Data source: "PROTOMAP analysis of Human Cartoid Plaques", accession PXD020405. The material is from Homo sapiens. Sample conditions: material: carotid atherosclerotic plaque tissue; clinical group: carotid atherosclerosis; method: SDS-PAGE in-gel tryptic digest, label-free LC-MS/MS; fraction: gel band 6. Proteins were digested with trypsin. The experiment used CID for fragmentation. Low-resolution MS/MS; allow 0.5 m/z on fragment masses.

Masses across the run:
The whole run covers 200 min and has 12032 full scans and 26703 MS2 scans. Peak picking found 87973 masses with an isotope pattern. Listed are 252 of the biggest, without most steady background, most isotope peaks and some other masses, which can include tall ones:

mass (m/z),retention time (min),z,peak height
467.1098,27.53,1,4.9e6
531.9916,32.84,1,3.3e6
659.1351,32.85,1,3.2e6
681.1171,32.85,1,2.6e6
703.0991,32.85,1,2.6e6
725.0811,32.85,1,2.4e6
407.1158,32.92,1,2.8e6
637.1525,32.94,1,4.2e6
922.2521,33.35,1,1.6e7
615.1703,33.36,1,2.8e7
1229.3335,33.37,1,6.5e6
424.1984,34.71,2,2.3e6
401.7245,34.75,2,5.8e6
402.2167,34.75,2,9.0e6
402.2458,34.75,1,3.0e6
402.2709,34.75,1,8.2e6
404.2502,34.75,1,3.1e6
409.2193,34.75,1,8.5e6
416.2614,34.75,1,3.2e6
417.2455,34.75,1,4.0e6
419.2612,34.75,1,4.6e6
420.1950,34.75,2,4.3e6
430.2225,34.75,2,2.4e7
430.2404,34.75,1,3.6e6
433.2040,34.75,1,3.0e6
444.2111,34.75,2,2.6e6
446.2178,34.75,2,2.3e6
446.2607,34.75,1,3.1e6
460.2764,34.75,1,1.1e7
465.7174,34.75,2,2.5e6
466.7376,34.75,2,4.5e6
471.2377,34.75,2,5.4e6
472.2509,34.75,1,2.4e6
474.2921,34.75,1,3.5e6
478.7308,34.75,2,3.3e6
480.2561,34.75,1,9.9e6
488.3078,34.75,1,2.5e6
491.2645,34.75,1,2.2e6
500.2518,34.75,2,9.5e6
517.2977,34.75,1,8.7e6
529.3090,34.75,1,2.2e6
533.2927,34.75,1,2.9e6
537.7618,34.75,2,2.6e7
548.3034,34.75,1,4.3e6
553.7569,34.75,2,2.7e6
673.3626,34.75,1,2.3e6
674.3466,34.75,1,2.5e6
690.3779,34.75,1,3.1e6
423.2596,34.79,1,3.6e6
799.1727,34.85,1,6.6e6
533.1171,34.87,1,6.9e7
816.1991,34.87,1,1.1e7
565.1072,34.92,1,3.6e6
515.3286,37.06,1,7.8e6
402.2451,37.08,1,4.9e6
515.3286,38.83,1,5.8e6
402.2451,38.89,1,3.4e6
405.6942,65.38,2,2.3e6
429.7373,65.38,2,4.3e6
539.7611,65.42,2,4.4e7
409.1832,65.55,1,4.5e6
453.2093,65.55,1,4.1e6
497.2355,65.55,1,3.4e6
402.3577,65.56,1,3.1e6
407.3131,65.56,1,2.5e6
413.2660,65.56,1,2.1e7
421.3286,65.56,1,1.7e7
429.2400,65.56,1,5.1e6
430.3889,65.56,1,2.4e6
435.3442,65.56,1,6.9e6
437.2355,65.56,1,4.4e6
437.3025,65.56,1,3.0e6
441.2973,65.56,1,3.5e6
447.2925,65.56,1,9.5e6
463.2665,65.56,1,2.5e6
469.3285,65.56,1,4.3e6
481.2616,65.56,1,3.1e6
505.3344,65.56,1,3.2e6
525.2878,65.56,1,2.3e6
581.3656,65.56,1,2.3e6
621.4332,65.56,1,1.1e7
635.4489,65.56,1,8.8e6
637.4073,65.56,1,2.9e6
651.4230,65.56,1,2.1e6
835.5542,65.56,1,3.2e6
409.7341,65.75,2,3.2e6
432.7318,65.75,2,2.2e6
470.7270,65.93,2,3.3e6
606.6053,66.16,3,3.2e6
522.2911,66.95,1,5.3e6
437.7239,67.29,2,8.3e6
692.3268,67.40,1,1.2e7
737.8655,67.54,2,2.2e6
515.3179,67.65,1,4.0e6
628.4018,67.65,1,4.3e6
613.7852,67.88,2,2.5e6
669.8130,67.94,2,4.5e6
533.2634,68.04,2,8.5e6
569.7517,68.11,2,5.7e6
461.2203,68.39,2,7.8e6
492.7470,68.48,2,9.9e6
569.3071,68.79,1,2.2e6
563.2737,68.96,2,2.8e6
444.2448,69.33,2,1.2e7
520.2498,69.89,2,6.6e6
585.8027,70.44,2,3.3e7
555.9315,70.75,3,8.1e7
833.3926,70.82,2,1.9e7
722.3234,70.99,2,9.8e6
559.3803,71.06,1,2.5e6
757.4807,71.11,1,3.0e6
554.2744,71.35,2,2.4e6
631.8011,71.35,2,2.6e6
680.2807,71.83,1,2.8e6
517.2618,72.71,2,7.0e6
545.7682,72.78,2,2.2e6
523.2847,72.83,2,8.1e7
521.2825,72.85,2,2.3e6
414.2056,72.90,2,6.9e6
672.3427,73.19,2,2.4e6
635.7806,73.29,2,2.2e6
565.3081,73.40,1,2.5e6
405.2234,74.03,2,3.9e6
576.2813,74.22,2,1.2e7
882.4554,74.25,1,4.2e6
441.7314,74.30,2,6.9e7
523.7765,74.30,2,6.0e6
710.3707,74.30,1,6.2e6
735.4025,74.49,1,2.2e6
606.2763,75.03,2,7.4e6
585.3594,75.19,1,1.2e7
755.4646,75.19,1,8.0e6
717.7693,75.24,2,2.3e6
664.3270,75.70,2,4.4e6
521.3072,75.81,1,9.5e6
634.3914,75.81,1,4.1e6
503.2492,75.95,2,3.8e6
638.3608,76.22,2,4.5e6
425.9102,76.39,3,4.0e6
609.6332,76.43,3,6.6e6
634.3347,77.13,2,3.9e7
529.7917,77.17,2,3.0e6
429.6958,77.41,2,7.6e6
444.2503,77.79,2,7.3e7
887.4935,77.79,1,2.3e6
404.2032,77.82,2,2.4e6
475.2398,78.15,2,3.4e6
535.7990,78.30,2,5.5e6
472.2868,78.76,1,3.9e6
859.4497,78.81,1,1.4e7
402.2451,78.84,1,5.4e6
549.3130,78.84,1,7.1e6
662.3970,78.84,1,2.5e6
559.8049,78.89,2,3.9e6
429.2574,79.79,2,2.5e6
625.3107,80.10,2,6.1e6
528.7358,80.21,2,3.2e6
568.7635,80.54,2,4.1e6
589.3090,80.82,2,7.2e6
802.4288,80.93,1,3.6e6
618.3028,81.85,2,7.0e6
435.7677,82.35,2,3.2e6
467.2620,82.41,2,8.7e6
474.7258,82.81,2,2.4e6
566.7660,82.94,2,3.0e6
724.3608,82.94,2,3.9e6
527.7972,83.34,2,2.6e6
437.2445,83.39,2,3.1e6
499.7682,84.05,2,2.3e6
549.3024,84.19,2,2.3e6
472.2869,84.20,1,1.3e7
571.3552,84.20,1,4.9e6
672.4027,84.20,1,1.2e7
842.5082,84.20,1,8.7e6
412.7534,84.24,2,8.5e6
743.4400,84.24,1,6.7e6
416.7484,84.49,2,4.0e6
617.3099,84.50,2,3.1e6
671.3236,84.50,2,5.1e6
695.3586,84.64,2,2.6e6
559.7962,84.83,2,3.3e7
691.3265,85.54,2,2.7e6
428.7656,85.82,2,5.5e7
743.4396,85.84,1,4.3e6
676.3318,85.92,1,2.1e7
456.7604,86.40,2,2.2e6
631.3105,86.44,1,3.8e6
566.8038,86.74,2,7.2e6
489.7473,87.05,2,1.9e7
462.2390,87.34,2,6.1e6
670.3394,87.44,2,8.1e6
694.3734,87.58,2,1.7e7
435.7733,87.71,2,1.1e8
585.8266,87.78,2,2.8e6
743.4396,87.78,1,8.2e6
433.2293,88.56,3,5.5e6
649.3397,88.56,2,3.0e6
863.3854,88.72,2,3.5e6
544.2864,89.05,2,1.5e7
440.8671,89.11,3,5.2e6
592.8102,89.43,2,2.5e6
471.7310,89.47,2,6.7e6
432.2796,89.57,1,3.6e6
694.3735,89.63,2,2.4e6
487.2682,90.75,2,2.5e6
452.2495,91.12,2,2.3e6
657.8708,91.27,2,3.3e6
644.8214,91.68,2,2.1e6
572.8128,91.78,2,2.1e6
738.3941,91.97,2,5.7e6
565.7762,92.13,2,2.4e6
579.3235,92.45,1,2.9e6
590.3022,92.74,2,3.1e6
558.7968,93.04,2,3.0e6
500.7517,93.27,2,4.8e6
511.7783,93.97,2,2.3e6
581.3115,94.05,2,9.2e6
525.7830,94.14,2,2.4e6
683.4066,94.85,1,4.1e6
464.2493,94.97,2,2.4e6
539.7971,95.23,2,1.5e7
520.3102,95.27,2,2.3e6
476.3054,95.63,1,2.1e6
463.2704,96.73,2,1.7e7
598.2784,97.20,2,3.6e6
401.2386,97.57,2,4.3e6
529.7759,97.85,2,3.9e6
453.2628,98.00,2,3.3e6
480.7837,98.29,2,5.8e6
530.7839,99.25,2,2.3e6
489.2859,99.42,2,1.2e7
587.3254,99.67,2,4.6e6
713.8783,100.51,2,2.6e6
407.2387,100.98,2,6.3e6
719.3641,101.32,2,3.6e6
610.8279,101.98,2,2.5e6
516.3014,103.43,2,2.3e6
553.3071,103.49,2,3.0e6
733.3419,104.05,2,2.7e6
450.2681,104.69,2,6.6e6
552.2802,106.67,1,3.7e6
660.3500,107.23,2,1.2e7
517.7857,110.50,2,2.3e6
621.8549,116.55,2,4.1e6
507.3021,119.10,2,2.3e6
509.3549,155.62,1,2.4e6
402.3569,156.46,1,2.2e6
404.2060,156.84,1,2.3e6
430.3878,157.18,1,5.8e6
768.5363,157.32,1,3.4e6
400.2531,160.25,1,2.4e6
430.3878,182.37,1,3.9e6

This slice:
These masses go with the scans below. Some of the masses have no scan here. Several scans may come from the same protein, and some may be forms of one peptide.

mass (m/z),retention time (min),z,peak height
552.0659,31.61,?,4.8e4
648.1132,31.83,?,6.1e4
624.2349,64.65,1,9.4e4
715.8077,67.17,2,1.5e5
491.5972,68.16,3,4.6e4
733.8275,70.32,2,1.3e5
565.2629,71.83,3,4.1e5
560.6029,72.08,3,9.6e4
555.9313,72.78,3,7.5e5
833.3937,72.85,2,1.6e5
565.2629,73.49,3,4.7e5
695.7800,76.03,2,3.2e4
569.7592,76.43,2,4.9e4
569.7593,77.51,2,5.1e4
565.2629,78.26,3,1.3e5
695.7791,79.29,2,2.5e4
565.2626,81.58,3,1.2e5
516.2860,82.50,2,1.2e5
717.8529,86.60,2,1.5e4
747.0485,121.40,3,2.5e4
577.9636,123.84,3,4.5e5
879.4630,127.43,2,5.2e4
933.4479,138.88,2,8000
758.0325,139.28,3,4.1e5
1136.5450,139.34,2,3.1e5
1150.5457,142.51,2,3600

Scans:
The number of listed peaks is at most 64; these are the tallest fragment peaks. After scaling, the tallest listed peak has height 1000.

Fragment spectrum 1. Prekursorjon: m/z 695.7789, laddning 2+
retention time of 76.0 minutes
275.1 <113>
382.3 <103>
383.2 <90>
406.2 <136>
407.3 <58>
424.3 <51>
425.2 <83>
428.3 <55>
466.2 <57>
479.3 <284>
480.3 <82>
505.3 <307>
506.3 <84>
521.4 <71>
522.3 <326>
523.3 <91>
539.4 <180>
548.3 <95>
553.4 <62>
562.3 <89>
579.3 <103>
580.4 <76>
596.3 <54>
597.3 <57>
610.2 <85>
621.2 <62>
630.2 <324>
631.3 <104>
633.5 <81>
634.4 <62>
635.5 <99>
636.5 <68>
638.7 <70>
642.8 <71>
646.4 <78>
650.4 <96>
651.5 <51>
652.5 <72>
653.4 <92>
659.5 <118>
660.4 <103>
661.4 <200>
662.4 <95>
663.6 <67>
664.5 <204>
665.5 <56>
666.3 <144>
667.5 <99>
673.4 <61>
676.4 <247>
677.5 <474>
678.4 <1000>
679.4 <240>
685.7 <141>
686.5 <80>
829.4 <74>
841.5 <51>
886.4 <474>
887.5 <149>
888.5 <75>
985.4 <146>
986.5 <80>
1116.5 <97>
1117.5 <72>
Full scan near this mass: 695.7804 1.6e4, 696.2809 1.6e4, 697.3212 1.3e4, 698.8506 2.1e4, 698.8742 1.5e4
Annotated peaks: y(8) 886.4 | b(4) 505.3 | y(8) iso1 887.5 | y(9) 985.4 | y(6) 666.3 | b(3) 406.2 | b(2) 275.1 | y(10) 1116.5 | b(5) 562.3 | b(4) iso1 506.3 | y(9) iso1 986.5 | y(7) 829.4 | y(10) iso1 1117.5
Ranking:
* NC[Carbamidomethyl]MVGYDM[Oxidation]GATR (confidence 0.99)
Protein: Inactive carboxypeptidase-like protein X2 (CPXM2, Q8N436)

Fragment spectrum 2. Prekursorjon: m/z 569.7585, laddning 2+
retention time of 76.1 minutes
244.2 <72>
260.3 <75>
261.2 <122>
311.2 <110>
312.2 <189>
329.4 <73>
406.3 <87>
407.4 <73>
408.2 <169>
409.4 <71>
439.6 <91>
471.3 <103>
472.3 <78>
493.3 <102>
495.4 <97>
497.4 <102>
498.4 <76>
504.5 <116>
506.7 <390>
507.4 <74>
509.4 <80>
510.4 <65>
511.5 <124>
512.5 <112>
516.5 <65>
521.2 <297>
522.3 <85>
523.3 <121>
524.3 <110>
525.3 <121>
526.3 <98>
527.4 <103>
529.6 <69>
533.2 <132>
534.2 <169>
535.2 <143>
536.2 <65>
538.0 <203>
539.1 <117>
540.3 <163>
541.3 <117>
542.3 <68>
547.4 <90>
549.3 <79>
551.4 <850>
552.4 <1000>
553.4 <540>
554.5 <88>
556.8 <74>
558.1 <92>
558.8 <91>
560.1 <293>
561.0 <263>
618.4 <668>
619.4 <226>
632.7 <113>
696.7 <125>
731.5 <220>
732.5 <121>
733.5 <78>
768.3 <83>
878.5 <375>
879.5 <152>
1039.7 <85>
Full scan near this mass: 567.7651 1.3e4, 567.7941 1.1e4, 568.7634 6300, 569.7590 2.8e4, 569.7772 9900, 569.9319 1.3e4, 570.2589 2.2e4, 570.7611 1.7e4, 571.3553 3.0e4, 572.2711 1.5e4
Annotated peaks: y(6) 618.4 | y(8) 878.5 | b(4) or y(5) 521.2 | y(6) iso1 619.4 | y(7) 731.5 | b(3) 408.2 | y(8) iso1 879.5 | b(2) 261.2 | y(7) iso1 732.5 | y(9)^2 504.5 | a(4) 493.3 | y(4) 406.3
Ranking:
* MEM[Oxidation]LPDTTGK (confidence 0.99)
Protein: Synaptopodin-2 (SYNPO2, Q9UMS6)

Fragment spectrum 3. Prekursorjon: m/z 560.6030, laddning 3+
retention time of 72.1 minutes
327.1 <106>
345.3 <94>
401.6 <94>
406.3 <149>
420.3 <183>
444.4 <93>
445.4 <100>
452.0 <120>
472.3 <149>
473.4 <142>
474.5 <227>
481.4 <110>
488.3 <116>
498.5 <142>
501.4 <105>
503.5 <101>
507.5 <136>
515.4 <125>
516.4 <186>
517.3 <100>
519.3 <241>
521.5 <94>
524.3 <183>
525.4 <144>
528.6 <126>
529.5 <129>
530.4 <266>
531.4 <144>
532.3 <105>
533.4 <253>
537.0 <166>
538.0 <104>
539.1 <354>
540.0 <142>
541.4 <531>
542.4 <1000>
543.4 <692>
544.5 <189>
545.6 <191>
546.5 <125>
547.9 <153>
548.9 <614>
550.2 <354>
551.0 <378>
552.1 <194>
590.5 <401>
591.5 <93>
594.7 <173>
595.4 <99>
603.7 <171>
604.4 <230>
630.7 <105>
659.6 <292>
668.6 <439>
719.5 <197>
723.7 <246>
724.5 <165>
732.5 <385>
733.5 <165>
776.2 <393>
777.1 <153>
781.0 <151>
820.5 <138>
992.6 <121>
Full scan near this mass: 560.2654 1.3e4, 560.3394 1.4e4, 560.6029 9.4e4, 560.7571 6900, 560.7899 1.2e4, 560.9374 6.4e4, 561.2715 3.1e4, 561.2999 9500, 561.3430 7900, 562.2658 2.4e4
Annotated peaks: no ion series assigned
Ranking: no peptide assigned

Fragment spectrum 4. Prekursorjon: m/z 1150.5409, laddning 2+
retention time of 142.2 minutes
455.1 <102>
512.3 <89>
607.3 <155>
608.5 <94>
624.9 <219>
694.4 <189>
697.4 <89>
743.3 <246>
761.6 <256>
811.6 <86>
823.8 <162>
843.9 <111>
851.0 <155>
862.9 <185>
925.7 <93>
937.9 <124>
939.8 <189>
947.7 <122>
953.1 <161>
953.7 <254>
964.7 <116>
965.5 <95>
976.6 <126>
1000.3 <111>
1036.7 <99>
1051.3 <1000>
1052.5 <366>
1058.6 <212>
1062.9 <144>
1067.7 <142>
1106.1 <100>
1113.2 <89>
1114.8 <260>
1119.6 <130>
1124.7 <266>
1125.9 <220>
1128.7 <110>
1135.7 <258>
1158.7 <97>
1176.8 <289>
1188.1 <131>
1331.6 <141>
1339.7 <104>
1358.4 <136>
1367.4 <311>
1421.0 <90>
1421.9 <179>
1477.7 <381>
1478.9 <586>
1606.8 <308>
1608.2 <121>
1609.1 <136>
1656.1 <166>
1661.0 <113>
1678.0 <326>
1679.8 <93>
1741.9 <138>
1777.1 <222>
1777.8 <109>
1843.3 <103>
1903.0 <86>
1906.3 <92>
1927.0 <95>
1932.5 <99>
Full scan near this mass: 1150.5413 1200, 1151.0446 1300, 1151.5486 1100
Annotated peaks: y(20)^2 1051.3 | y(14) 1477.7 | y(16) 1678.0 | y(15) 1606.8 | y(11) 1176.8 | b(11) 1124.7 | y(17) 1777.1 | b(7) 694.4 | b(8) 823.8 | y(18)^2 953.1 | y(9)-17 947.7 | y(9) 964.7 | y(16)-17 1661.0 | y(11)-18 1158.7 | b(18) 1927.0 | y(13) 1421.0
Ranking:
* AQPVQVAEGS[Formyl]EPDGFWEALGGK (confidence 0.85)
* another sequence or form (confidence 0.15)
Protein: Gelsolin (GSN, P06396)

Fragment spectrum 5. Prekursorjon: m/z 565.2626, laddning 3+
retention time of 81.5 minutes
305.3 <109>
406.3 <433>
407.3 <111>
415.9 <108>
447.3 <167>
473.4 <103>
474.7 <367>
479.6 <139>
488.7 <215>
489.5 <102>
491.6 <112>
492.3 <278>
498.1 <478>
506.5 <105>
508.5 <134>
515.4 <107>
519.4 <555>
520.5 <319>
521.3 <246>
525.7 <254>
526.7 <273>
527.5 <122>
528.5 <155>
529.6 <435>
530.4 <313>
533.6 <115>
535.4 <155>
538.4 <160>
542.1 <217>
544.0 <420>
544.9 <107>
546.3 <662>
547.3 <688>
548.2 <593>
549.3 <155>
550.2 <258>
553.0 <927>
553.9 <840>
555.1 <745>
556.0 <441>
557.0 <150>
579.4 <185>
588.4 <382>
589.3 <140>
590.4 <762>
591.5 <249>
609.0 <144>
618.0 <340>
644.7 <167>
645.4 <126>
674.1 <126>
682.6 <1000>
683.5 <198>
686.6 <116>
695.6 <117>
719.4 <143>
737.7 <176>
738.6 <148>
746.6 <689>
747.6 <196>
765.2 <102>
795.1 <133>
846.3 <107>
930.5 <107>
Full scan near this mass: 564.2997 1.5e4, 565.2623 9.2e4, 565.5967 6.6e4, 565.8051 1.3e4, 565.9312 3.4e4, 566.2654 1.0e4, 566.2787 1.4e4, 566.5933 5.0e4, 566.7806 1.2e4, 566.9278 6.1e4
Annotated peaks: y(12)^2 682.6 | b(9)^2 553.0 | y(6) 590.4 | y(13)^2 746.6 | y(5) 519.4 | y(13)^3 498.1 | y(4) 406.3 | b(10)^2 588.4 | y(11)^2 618.0 | y(6) iso1 591.5 | y(9)^2 or b(8)^2 488.7 | b(11)^2 644.7 | y(7) 719.4 | b(12)^2 695.6 | y(4) iso1 407.3 | y(3) 305.3 | b(7) 846.3
Ranking:
* DSQEEEKT[Formyl]EALTSAK (confidence 0.80)
* another sequence or form (confidence 0.20)
Protein: Gelsolin (GSN, P06396), if the peptide is right

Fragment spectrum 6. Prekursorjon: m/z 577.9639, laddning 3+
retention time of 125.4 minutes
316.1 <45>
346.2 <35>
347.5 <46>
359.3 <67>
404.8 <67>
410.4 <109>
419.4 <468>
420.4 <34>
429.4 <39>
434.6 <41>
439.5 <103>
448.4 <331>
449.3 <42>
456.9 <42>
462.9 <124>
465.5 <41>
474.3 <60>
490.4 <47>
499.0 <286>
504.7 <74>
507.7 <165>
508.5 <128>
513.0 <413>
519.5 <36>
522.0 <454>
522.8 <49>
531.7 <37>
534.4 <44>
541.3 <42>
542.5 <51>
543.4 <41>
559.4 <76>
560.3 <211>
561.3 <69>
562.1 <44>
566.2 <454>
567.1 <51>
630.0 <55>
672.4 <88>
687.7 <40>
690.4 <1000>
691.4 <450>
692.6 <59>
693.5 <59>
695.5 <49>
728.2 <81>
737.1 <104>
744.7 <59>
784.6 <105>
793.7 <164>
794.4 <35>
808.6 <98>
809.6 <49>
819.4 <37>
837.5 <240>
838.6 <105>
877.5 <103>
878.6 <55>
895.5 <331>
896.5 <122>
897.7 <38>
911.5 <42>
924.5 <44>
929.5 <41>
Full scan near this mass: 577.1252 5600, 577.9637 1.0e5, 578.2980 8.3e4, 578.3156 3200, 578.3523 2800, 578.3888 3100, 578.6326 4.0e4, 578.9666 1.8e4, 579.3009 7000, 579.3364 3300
Annotated peaks: y(5)-17 560.3 | y(7)^2 410.4 | y(5)-17 iso1 561.3 | y(8)^2 474.3 | y(7) 819.4
Ranking:
* ELDALLEQQNTIESK with an M+1 precursor (confidence 0.55)
* another sequence or form (confidence 0.45)
Protein: Conserved oligomeric Golgi complex subunit 4 (COG4, Q9H9E3), if the peptide is right

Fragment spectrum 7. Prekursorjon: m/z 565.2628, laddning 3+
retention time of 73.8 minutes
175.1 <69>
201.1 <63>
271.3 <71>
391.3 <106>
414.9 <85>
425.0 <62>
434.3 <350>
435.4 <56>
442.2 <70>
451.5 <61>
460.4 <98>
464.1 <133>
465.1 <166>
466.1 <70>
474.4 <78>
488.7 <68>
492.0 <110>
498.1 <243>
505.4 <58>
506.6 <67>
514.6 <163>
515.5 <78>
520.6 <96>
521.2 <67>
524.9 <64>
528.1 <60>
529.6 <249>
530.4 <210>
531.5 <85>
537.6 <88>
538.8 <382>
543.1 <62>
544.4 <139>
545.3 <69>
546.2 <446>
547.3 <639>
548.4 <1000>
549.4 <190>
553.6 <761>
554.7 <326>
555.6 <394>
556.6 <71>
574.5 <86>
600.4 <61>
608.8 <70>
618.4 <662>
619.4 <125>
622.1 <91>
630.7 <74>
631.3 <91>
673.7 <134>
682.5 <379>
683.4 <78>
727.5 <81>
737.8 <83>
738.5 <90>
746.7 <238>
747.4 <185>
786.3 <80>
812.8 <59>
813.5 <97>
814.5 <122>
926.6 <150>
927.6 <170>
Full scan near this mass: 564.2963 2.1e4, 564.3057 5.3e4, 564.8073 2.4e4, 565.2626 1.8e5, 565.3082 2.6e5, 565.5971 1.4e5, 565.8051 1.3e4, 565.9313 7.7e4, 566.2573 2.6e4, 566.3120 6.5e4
Annotated peaks: y(10)^2 553.6 | y(6) 618.4 | y(5) 547.3 | b(9)^2 538.8 | y(12)^2 682.5 | y(4) 434.3 | y(13)^3 498.1 | y(13)^2 746.7 | y(7) 747.4 | y(10)-18^2 544.4 | y(6) iso1 619.4 | b(4) 460.4 | b(10)^2 574.5 | b(7)-18^2 414.9 | b(8)^2 474.4 | b(4)-18 442.2 | a(2) 175.1 | y(9)^2 488.7 | y(2)-17 201.1 | y(8)^2 425.0 | y(6)-18 600.4 | y(4) iso1 435.4
Ranking:
* DSQEEEKTEALTS[Formyl]AK (confidence 0.65)
* DSQEEEKTEALT[Formyl]SAK (confidence 0.25)
Localization is not certain.
Protein: Gelsolin (GSN, P06396)

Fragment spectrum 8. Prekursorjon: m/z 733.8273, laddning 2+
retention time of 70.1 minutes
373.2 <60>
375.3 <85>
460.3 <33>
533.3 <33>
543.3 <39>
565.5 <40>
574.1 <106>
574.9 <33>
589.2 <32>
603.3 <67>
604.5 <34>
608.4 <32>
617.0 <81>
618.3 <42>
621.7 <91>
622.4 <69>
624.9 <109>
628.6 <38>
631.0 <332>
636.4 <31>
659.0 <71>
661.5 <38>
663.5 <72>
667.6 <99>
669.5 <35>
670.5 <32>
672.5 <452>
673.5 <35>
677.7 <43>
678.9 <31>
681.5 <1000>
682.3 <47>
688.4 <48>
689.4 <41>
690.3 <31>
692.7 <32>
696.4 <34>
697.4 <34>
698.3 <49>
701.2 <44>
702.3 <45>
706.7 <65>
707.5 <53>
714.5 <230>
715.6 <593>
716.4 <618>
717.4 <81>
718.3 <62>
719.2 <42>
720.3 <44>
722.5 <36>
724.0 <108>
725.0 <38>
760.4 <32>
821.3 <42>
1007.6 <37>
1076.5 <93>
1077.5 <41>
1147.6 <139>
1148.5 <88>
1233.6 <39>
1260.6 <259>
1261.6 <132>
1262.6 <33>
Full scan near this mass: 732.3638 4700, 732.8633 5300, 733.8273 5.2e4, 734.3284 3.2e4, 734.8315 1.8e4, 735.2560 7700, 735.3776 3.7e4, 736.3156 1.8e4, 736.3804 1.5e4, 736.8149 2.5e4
Annotated peaks: b(12)^2 681.5 | b(12)-18^2 672.5 | b(11)^2 631.0 | b(11) 1260.6 | b(10) 1147.6 | b(11) iso1 1261.6 | y(12)-18^2 667.6 | b(9) 1076.5 | b(10) iso1 1148.5 | y(7)^2 375.3 | y(6)-18 603.3 | b(6) 718.3 | y(4)-18 373.2 | b(6)-17 701.2 | b(9) iso1 1077.5 | y(9) 1007.6 | y(6)-18 iso1 604.5 | b(4) 460.3 | b(5) 589.2
Ranking:
* DSQEEEKTEALTS (confidence 0.99)
Protein: Gelsolin (GSN, P06396)

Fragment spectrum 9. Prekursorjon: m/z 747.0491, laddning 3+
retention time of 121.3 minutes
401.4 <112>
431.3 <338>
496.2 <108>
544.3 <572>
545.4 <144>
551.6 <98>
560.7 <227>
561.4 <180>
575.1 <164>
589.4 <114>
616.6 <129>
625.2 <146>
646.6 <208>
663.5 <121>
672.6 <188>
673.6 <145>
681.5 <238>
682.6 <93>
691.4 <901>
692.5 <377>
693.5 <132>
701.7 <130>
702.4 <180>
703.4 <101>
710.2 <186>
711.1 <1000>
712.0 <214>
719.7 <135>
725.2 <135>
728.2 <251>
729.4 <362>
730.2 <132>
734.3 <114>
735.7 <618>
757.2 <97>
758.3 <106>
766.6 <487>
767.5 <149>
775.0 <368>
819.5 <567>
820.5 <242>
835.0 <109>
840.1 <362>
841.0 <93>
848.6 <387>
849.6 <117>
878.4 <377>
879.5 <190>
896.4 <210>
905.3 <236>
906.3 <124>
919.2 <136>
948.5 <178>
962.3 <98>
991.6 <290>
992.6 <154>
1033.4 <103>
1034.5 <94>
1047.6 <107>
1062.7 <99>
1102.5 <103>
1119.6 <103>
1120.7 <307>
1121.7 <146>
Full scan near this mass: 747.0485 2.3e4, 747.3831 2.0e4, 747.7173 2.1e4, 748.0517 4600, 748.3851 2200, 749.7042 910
Annotated peaks: b(13)^2 711.1 | b(9) 905.3 | y(12)^2 or b(13)-18^2 702.4 | b(9) iso1 906.3 | y(5) 589.4 | y(19)^2 1062.7
Ranking:
* LAEFSSQAAEEEEKVKSLNK with an M+2 precursor (confidence 0.45)
* another sequence or form (confidence 0.55)
Protein: Myosin-14 (MYH14, Q7Z406), if the peptide is right

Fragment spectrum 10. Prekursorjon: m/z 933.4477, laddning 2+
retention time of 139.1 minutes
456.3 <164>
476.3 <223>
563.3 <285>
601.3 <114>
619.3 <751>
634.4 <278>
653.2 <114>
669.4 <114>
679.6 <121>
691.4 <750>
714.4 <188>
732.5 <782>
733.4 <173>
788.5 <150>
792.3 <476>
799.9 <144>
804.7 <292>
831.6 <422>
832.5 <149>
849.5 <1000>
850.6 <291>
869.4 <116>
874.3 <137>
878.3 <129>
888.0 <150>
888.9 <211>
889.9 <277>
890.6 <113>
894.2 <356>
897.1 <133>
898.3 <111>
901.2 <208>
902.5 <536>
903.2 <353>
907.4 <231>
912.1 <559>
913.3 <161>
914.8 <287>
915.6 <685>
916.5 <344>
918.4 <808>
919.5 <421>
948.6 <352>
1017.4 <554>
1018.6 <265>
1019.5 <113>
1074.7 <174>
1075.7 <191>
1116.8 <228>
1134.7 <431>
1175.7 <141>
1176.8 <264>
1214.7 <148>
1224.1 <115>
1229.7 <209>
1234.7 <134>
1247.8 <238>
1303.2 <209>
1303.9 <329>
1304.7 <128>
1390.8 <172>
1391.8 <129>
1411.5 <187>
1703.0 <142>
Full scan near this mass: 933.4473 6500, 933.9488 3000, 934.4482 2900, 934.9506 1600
Annotated peaks: y(9) 849.5 | b(8) 918.4 | b(7) 732.5 | b(6) 619.3 | y(7) 691.4 | b(9) 1017.4 | y(8) 792.3 | y(11) 1134.7 | b(8) iso1 919.5 | y(10) 948.6 | b(13) 1303.9 | y(9) iso1 850.6 | y(5) 563.3 | y(6) 634.4 | y(12) 1247.8 | y(4) 476.3 | y(12)-18 1229.7 | b(7)-18 714.4 | b(10) 1074.7 | b(7) iso1 733.4 | b(14) 1390.8 | b(5) 456.3 | b(12)-18 1214.7 | b(11) 1175.7 | b(14) iso1 1391.8 | b(13) iso1 1304.7 | b(6)-18 601.3 | a(8) 890.6
Ranking:
* [Formyl]-TPSAAYLWVGTGASEAEK (confidence 0.85)
* another sequence or form (confidence 0.15)
Protein: Gelsolin (GSN, P06396)

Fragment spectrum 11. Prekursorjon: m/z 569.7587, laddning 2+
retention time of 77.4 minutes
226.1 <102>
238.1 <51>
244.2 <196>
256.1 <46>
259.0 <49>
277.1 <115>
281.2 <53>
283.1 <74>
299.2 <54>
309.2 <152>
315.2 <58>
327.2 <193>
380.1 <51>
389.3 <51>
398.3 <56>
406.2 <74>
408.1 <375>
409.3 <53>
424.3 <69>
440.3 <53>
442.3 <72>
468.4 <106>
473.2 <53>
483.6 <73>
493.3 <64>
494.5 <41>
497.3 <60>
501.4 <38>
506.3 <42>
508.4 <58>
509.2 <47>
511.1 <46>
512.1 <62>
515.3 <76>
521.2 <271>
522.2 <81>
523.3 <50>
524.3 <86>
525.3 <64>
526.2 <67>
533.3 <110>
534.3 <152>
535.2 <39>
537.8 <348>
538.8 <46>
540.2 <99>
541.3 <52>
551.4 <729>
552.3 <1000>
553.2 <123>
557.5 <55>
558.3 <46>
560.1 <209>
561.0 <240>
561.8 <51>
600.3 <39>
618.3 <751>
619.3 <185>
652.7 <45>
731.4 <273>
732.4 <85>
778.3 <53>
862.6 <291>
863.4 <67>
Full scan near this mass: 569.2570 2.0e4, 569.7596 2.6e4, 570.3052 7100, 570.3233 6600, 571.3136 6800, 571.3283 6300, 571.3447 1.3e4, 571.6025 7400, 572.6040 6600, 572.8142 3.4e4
Same precursor as scan 2. A modification may sit on another residue here, which would move the fragments between the two sites. Recurring here: that scan's b(3), y(4), y(6) and y(7).
Annotated peaks: y(6) 618.3 | b(3) 408.1 | y(8) 862.6 | y(7) 731.4 | b(4) or y(5) 521.2 | prec-18^2 561.0 | y(6) iso1 619.3 | b(2) 277.1 | y(7) iso1 732.4 | y(4) 406.2 | y(8) iso1 863.4 | a(4) 493.3 | a(3) 380.1 | b(2)-18 259.0
Ranking:
* M[Oxidation]EMLPDTTGK (confidence 0.99)
Protein: Synaptopodin-2 (SYNPO2, Q9UMS6)

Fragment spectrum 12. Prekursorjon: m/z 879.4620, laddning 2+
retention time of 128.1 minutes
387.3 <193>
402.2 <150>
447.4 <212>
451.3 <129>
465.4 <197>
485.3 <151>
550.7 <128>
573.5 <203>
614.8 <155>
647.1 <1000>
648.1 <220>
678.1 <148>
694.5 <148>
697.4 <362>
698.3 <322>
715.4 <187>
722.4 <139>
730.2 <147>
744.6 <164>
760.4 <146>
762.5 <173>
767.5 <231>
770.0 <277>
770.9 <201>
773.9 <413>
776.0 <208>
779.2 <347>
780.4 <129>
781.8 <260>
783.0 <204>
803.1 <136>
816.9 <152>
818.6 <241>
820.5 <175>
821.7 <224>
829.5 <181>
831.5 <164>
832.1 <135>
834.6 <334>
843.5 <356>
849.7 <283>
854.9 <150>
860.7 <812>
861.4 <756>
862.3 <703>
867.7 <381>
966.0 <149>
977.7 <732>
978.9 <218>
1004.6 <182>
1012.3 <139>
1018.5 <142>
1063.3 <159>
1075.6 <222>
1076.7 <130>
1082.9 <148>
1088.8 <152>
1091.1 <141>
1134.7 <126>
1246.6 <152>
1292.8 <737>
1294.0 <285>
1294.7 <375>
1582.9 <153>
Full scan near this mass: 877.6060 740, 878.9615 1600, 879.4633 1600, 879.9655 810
Annotated peaks: no ion series assigned
Ranking: not identified

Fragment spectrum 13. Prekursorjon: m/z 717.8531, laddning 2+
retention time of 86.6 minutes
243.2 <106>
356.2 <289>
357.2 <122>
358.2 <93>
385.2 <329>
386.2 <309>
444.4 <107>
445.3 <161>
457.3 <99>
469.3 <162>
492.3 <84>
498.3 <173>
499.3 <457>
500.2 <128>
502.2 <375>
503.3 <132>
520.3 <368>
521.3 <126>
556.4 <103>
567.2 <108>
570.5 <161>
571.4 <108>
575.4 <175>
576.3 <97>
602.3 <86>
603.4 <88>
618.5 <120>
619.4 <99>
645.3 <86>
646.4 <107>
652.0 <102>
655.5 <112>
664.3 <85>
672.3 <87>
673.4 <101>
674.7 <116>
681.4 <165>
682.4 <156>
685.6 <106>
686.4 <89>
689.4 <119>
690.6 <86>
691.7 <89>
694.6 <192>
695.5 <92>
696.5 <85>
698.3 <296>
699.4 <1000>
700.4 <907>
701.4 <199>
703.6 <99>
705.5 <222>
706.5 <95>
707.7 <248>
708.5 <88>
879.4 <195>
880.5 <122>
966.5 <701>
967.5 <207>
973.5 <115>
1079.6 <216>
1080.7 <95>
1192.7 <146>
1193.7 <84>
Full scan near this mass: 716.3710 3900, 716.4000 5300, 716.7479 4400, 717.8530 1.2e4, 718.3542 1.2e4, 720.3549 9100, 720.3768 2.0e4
Annotated peaks: y(9) 966.5 | b(3) 356.2 | y(7) 705.5 | y(10) 1079.6 | y(9) iso1 967.5 | y(8) 879.4 | b(4) 469.3 | y(11) 1192.7 | y(8) iso1 880.5 | y(6) 618.5 | b(2) 243.2 | b(5) 556.4 | y(10) iso1 1080.7 | y(7) iso1 706.5 | y(11) iso1 1193.7
Ranking:
* NQLLSC[Propionamide]SADGTVR (confidence 0.50)
* another sequence or form (confidence 0.50)
Protein: Striatin-3 (STRN3, Q13033), if the peptide is right

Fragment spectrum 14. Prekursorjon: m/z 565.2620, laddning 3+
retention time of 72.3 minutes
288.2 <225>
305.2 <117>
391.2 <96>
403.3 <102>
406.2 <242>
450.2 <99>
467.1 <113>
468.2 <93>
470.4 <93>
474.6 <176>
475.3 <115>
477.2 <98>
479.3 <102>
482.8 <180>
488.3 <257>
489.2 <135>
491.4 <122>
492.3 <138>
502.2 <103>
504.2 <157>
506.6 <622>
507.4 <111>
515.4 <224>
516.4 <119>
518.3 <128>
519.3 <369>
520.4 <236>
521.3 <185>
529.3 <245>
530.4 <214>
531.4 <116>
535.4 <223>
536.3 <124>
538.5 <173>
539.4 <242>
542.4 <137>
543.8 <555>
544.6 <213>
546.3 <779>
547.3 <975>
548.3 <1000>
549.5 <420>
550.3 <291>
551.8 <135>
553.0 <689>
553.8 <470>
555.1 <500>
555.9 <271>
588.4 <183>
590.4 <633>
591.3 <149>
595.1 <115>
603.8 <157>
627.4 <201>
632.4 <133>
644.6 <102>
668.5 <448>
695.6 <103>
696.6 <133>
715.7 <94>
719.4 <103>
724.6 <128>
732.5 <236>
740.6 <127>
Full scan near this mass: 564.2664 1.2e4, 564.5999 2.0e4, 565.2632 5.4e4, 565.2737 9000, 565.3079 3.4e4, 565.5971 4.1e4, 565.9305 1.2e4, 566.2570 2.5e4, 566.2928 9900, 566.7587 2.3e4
Annotated peaks: b(9)^2 553.0 | y(6) 590.4 | y(12)^2 668.5 | y(5) 519.3 | b(8)^2 or b(4) 488.3 | y(10)^2 539.4 | y(4) 406.2 | y(13)^2 732.5 | b(10)^2 588.4 | y(11)^2 603.8 | y(6) iso1 591.3 | y(3) 305.2 | y(7) 719.4 | b(12)^2 695.6
Ranking:
* DS[Formyl]QEEEKTEALTSAK (confidence 0.65)
* [Formyl]-DSQEEEKTEALTSAK (confidence 0.15)
* another sequence or form (confidence 0.20)
Localization is not certain.
Protein: Gelsolin (GSN, P06396)

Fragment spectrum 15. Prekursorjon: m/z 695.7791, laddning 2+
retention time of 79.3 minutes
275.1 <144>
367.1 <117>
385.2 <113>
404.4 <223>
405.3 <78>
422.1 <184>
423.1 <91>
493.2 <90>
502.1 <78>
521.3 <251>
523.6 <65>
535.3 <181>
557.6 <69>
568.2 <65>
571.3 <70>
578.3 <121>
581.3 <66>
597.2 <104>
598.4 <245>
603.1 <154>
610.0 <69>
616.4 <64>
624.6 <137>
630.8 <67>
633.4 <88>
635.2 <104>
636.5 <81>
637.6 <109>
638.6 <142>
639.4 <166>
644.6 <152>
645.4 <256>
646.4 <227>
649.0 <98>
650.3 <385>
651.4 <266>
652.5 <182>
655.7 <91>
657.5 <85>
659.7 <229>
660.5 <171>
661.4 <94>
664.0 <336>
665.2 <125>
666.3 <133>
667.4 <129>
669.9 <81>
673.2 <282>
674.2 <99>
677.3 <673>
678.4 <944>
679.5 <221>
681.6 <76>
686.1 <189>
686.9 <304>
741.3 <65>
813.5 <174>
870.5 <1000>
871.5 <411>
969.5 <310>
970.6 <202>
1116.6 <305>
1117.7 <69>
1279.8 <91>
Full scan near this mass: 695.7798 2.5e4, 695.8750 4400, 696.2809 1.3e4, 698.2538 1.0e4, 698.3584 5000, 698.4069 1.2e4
Annotated peaks: y(8) 870.5 | y(8) iso1 871.5 | y(6) 650.3 | y(9) 969.5 | y(10) 1116.6 | prec-18^2 686.9 | b(4) 521.3 | y(4) 404.4 | y(9) iso1 970.6 | b(3) 422.1 | y(5) 535.3 | y(7) 813.5 | b(2) 275.1 | b(5) 578.3 | a(4) 493.2 | y(10) iso1 1117.7 | b(6) 741.3
Ranking:
* NC[Carbamidomethyl]M[Oxidation]VGYDMGATR (confidence 0.99)
Protein: Inactive carboxypeptidase-like protein X2 (CPXM2, Q8N436)

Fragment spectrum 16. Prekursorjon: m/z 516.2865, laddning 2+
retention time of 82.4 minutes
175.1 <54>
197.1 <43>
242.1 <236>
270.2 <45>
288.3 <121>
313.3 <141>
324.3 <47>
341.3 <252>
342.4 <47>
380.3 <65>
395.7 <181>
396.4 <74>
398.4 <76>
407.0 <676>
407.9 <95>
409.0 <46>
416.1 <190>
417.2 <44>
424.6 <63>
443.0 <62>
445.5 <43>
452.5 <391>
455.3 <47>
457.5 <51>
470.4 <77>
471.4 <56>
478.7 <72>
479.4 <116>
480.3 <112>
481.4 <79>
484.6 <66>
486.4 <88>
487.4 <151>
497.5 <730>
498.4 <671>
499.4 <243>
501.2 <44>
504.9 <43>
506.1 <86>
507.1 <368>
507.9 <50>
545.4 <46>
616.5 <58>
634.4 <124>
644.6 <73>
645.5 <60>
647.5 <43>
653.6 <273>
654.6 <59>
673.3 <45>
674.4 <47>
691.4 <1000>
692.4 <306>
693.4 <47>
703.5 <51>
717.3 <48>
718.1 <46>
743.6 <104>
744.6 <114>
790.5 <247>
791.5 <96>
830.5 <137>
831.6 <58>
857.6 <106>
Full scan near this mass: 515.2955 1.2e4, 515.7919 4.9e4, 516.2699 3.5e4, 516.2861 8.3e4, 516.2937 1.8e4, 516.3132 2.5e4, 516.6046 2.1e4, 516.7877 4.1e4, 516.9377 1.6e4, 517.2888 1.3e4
Annotated peaks: y(6) 691.4 | y(8)^2 452.5 | prec-18^2 507.1 | y(6) iso1 692.4 | b(4) 341.3 | y(7) 790.5 | b(3) 242.1 | y(7)^2 395.7 | y(4) 487.4 | a(4) 313.3 | y(5) 634.4 | y(2) 288.3 | b(8) 744.6 | b(9) 857.6 | y(7) iso1 791.5 | y(4)-17 470.4 | b(5)-18 380.3 | y(1) 175.1 | y(6)-17 674.4 | b(6) 545.4 | y(2)-18 270.2
Ranking:
* GALVGM[Oxidation]AQLR (confidence 0.99)
Protein: Podocan (PODN, Q7Z5L7)

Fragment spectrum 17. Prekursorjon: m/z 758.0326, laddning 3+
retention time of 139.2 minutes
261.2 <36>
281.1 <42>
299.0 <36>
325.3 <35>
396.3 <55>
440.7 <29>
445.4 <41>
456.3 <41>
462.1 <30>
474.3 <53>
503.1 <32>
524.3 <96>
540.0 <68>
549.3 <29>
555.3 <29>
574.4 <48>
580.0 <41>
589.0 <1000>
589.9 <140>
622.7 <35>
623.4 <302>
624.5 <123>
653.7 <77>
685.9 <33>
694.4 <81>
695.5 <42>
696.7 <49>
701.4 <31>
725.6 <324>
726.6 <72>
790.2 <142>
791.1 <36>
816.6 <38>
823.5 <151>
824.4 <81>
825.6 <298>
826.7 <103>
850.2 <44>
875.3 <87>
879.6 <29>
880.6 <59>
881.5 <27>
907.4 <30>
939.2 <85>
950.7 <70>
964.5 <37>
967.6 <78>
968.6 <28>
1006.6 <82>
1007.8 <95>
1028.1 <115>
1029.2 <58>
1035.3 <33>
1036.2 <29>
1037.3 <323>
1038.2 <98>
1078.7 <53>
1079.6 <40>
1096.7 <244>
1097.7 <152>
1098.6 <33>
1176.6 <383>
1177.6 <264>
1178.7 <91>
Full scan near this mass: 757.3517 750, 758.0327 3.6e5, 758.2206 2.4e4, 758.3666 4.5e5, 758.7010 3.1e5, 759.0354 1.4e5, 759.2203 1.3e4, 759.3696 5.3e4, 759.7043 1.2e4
Relative to scan 4, the neutral mass is about 27.99 Da lighter. Recurring here: scan 4's b(7), b(8), y(9) and y(11). Shifted by that mass, divided by the ion's charge: scan 4's b(11) to 1096.7, y(18)^2 to 939.2, y(20)^2 to 1037.3.
Annotated peaks: y(11)^2 589.0 | y(11) 1176.6 | y(14)^2 725.6 | y(20)^2 1037.3 | b(6) 623.4 | y(16)^2 825.6 | y(11) iso1 1177.6 | b(11) 1096.7 | b(11) iso1 1097.7 | b(8) 823.5 | y(15)^2 790.2 | b(6) iso1 624.5 | y(20)-18^2 1028.1 | b(5) 524.3 | y(17)^2 875.3 | y(18)^2 939.2 | b(19)^2 1006.6 | b(8) iso1 824.4 | b(7) 694.4 | b(10) 967.6 | b(9) 880.6 | b(4) 396.3 | y(6) 574.4 | b(7) iso1 695.5 | y(5) 445.4 | y(9) 964.5 | y(3) 261.2 | b(10) iso1 968.6 | b(9) iso1 881.5
Ranking:
* AQPVQVAEGSEPDGFWEALGGK (confidence 0.99)
Protein: Gelsolin (GSN, P06396)

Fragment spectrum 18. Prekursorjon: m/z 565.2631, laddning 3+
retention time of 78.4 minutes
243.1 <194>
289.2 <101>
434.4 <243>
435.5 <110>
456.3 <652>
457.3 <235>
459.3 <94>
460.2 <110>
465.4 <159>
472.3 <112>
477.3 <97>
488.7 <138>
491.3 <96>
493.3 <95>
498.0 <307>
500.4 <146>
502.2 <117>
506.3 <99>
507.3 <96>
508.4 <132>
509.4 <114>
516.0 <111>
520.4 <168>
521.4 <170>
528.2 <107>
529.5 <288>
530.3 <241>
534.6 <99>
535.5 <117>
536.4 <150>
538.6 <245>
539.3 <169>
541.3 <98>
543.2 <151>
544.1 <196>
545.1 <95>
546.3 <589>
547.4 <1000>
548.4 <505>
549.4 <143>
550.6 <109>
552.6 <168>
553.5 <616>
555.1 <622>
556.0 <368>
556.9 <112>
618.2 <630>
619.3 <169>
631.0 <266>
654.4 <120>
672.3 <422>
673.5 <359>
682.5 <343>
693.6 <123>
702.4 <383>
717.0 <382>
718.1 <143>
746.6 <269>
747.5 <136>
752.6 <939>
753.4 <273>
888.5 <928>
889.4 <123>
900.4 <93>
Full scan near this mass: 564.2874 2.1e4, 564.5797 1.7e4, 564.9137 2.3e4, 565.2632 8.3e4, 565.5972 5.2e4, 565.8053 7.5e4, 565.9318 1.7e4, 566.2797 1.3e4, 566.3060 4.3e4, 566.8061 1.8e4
Annotated peaks: y(5) 547.4 | y(6) or y(11)^2 618.2 | y(10)^2 553.5 | y(12)^2 682.5 | y(13)^3 498.0 | y(13)^2 746.6 | b(11)^2 631.0 | y(4) 434.4 | b(4) 460.2
Ranking:
* DSQEEEKTEALTS[Formyl]AK (confidence 0.65)
* DSQEEEKTEALT[Formyl]SAK (confidence 0.25)
Localization is not certain.
Protein: Gelsolin (GSN, P06396)

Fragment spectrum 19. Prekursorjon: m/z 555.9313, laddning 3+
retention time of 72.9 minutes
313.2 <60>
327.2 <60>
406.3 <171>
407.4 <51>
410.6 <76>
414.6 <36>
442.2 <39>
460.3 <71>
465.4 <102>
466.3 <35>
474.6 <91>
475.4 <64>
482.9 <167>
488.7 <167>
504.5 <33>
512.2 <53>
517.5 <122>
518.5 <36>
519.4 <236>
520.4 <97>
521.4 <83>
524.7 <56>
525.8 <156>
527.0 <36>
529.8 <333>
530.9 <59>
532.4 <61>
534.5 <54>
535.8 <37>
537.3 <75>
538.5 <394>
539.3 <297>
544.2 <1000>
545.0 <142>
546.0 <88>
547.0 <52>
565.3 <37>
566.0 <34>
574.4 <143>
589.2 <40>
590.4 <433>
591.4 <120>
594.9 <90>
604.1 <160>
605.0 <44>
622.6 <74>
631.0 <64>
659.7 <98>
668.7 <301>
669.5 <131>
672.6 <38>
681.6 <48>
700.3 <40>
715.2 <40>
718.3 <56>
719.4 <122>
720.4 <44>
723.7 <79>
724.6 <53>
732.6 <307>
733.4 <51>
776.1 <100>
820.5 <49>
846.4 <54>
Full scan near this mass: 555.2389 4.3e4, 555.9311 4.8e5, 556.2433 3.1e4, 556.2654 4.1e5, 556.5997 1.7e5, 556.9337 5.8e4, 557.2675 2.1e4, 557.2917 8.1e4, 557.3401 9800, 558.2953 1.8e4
Compared with scan 8, this peptide measures about 199.13 Da heavier. The peaks in common include scan 8's b(4), b(5) and b(6).
Annotated peaks: y(6) 590.4 | b(9)^2 538.5 | b(9)-18^2 529.8 | y(13)^2 732.6 | y(12)^2 668.7 | y(5) 519.4 | y(4) 406.3 | y(13)^3 488.7 | y(11)^2 604.1 | b(10)^2 574.4 | y(7) 719.4 | y(6) iso1 591.4 | b(8)-18^2 465.4 | y(14)^2 776.1 | y(5) iso1 520.4 | b(8)^2 or y(9)^2 474.6 | b(4) 460.3 | b(3)-18 313.2 | b(6) 718.3 | b(7) 846.4 | y(4) iso1 407.4 | y(8) 820.5 | y(7) iso1 720.4 | b(6)-18 700.3 | b(5) 589.2 | b(4)-18 442.2
Ranking:
* DSQEEEKTEALTSAK (confidence 0.99)
Protein: Gelsolin (GSN, P06396)

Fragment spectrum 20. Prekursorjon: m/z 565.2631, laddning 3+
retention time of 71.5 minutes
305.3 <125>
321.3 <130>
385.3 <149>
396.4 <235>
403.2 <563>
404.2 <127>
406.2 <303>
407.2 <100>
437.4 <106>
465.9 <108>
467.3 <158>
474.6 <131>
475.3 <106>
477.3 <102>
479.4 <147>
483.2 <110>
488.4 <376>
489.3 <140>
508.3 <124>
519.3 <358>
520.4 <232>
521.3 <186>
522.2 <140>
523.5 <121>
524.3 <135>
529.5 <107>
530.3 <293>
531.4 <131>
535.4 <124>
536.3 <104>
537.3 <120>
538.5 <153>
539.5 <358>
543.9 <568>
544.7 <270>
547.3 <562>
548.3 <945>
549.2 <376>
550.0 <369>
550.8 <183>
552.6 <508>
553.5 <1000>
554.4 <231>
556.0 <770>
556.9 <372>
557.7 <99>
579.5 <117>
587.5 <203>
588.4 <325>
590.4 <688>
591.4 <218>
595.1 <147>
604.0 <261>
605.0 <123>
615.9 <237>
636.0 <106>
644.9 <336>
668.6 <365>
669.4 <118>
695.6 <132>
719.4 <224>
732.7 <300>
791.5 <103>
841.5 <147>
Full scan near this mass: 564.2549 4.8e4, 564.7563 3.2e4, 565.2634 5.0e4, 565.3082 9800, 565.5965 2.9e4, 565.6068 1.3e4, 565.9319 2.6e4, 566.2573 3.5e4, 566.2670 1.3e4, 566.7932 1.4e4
Relative to scan 19, this peptide measures about 28.00 Da heavier. Shared peaks include scan 19's y(4), y(5), y(6), y(7), y(11)^2, y(12)^2 and y(13)^2. Moved by the same mass, divided by the ion's charge: that scan's b(9)^2 to 552.6, b(10)^2 to 588.4.
Annotated peaks: y(6) 590.4 | y(11)^3 403.2 | b(9)^2 552.6 | b(8)^2 or b(4) 488.4 | y(12)^2 668.6 | y(10)^2 539.5 | y(5) 519.3 | b(11)^2 644.9 | b(10)^2 588.4 | y(4) 406.2 | y(13)^2 732.7 | y(11)^2 604.0 | y(7) 719.4 | y(6) iso1 591.4 | b(12)^2 695.6 | y(3) 305.3 | y(4) iso1 407.2
Ranking:
* DS[Formyl]QEEEKTEALTSAK (confidence 0.55)
* [Formyl]-DSQEEEKTEALTSAK (confidence 0.25)
* another sequence or form (confidence 0.20)
Localization is not certain.
Protein: Gelsolin (GSN, P06396)

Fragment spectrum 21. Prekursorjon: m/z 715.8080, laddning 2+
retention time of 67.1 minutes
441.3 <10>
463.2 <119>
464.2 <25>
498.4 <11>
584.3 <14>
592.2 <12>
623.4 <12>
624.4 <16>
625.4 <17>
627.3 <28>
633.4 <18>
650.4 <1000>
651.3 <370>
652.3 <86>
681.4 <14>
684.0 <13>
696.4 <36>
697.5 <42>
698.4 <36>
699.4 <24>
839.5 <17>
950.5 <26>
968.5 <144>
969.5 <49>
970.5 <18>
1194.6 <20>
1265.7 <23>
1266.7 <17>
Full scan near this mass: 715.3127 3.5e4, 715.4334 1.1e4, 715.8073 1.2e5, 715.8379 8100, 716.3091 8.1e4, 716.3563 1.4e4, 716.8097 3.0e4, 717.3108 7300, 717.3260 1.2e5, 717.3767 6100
Annotated peaks: b(9) 968.5 | y(4) 463.2 | b(9) iso1 969.5 | b(9)-18 950.5 | y(4) iso1 464.2 | b(12) 1265.7 | b(12) iso1 1266.7 | b(6) 681.4
Ranking:
* VHVSEEGTEPEAM[Oxidation] (confidence 0.90)
Protein: Gelsolin (GSN, P06396)

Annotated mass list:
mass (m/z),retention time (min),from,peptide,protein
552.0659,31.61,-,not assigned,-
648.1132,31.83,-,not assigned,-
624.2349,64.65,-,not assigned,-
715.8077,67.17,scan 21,VHVSEEGTEPEAM[Oxidation],GSN
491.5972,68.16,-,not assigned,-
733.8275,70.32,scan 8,DSQEEEKTEALTS,GSN
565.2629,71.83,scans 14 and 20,DS[Formyl]QEEEKTEALTSAK (site uncertain),GSN
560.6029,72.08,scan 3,not assigned,-
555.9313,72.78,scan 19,DSQEEEKTEALTSAK,GSN
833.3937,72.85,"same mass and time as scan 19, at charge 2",DSQEEEKTEALTSAK,GSN
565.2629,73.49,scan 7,DSQEEEKTEALTS[Formyl]AK (site uncertain),GSN
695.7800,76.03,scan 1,NC[Carbamidomethyl]MVGYDM[Oxidation]GATR,CPXM2
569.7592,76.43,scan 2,MEM[Oxidation]LPDTTGK,SYNPO2
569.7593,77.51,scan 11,M[Oxidation]EMLPDTTGK,SYNPO2
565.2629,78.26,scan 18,DSQEEEKTEALTS[Formyl]AK (site uncertain),GSN
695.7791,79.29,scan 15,NC[Carbamidomethyl]M[Oxidation]VGYDMGATR,CPXM2
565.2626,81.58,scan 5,DSQEEEKT[Formyl]EALTSAK (uncertain),"GSN, if the peptide is right"
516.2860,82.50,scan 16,GALVGM[Oxidation]AQLR,PODN
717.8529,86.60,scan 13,NQLLSC[Propionamide]SADGTVR (only a guess),"STRN3, if the peptide is right"
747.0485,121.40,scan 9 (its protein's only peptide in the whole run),LAEFSSQAAEEEEKVKSLNK with an M+2 precursor (only a guess),"MYH14, if the peptide is right (rests on one peptide)"
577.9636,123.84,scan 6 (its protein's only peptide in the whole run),ELDALLEQQNTIESK with an M+1 precursor (uncertain),"COG4, if the peptide is right (rests on one peptide)"
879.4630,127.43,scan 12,not assigned,-
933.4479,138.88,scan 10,[Formyl]-TPSAAYLWVGTGASEAEK,GSN
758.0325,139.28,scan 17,AQPVQVAEGSEPDGFWEALGGK,GSN
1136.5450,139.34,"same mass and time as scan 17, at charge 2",AQPVQVAEGSEPDGFWEALGGK,GSN
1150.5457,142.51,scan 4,AQPVQVAEGS[Formyl]EPDGFWEALGGK,GSN

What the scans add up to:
- Scans 4, 7, 8, 10, 14, 17, 18, 19, 20 and 21: 5 peptides of Gelsolin (GSN, P06396). These scans cover residues 258-270, 598-615, 627-648 and 714-728 of its 782 residues. Scan 5 may belong here too.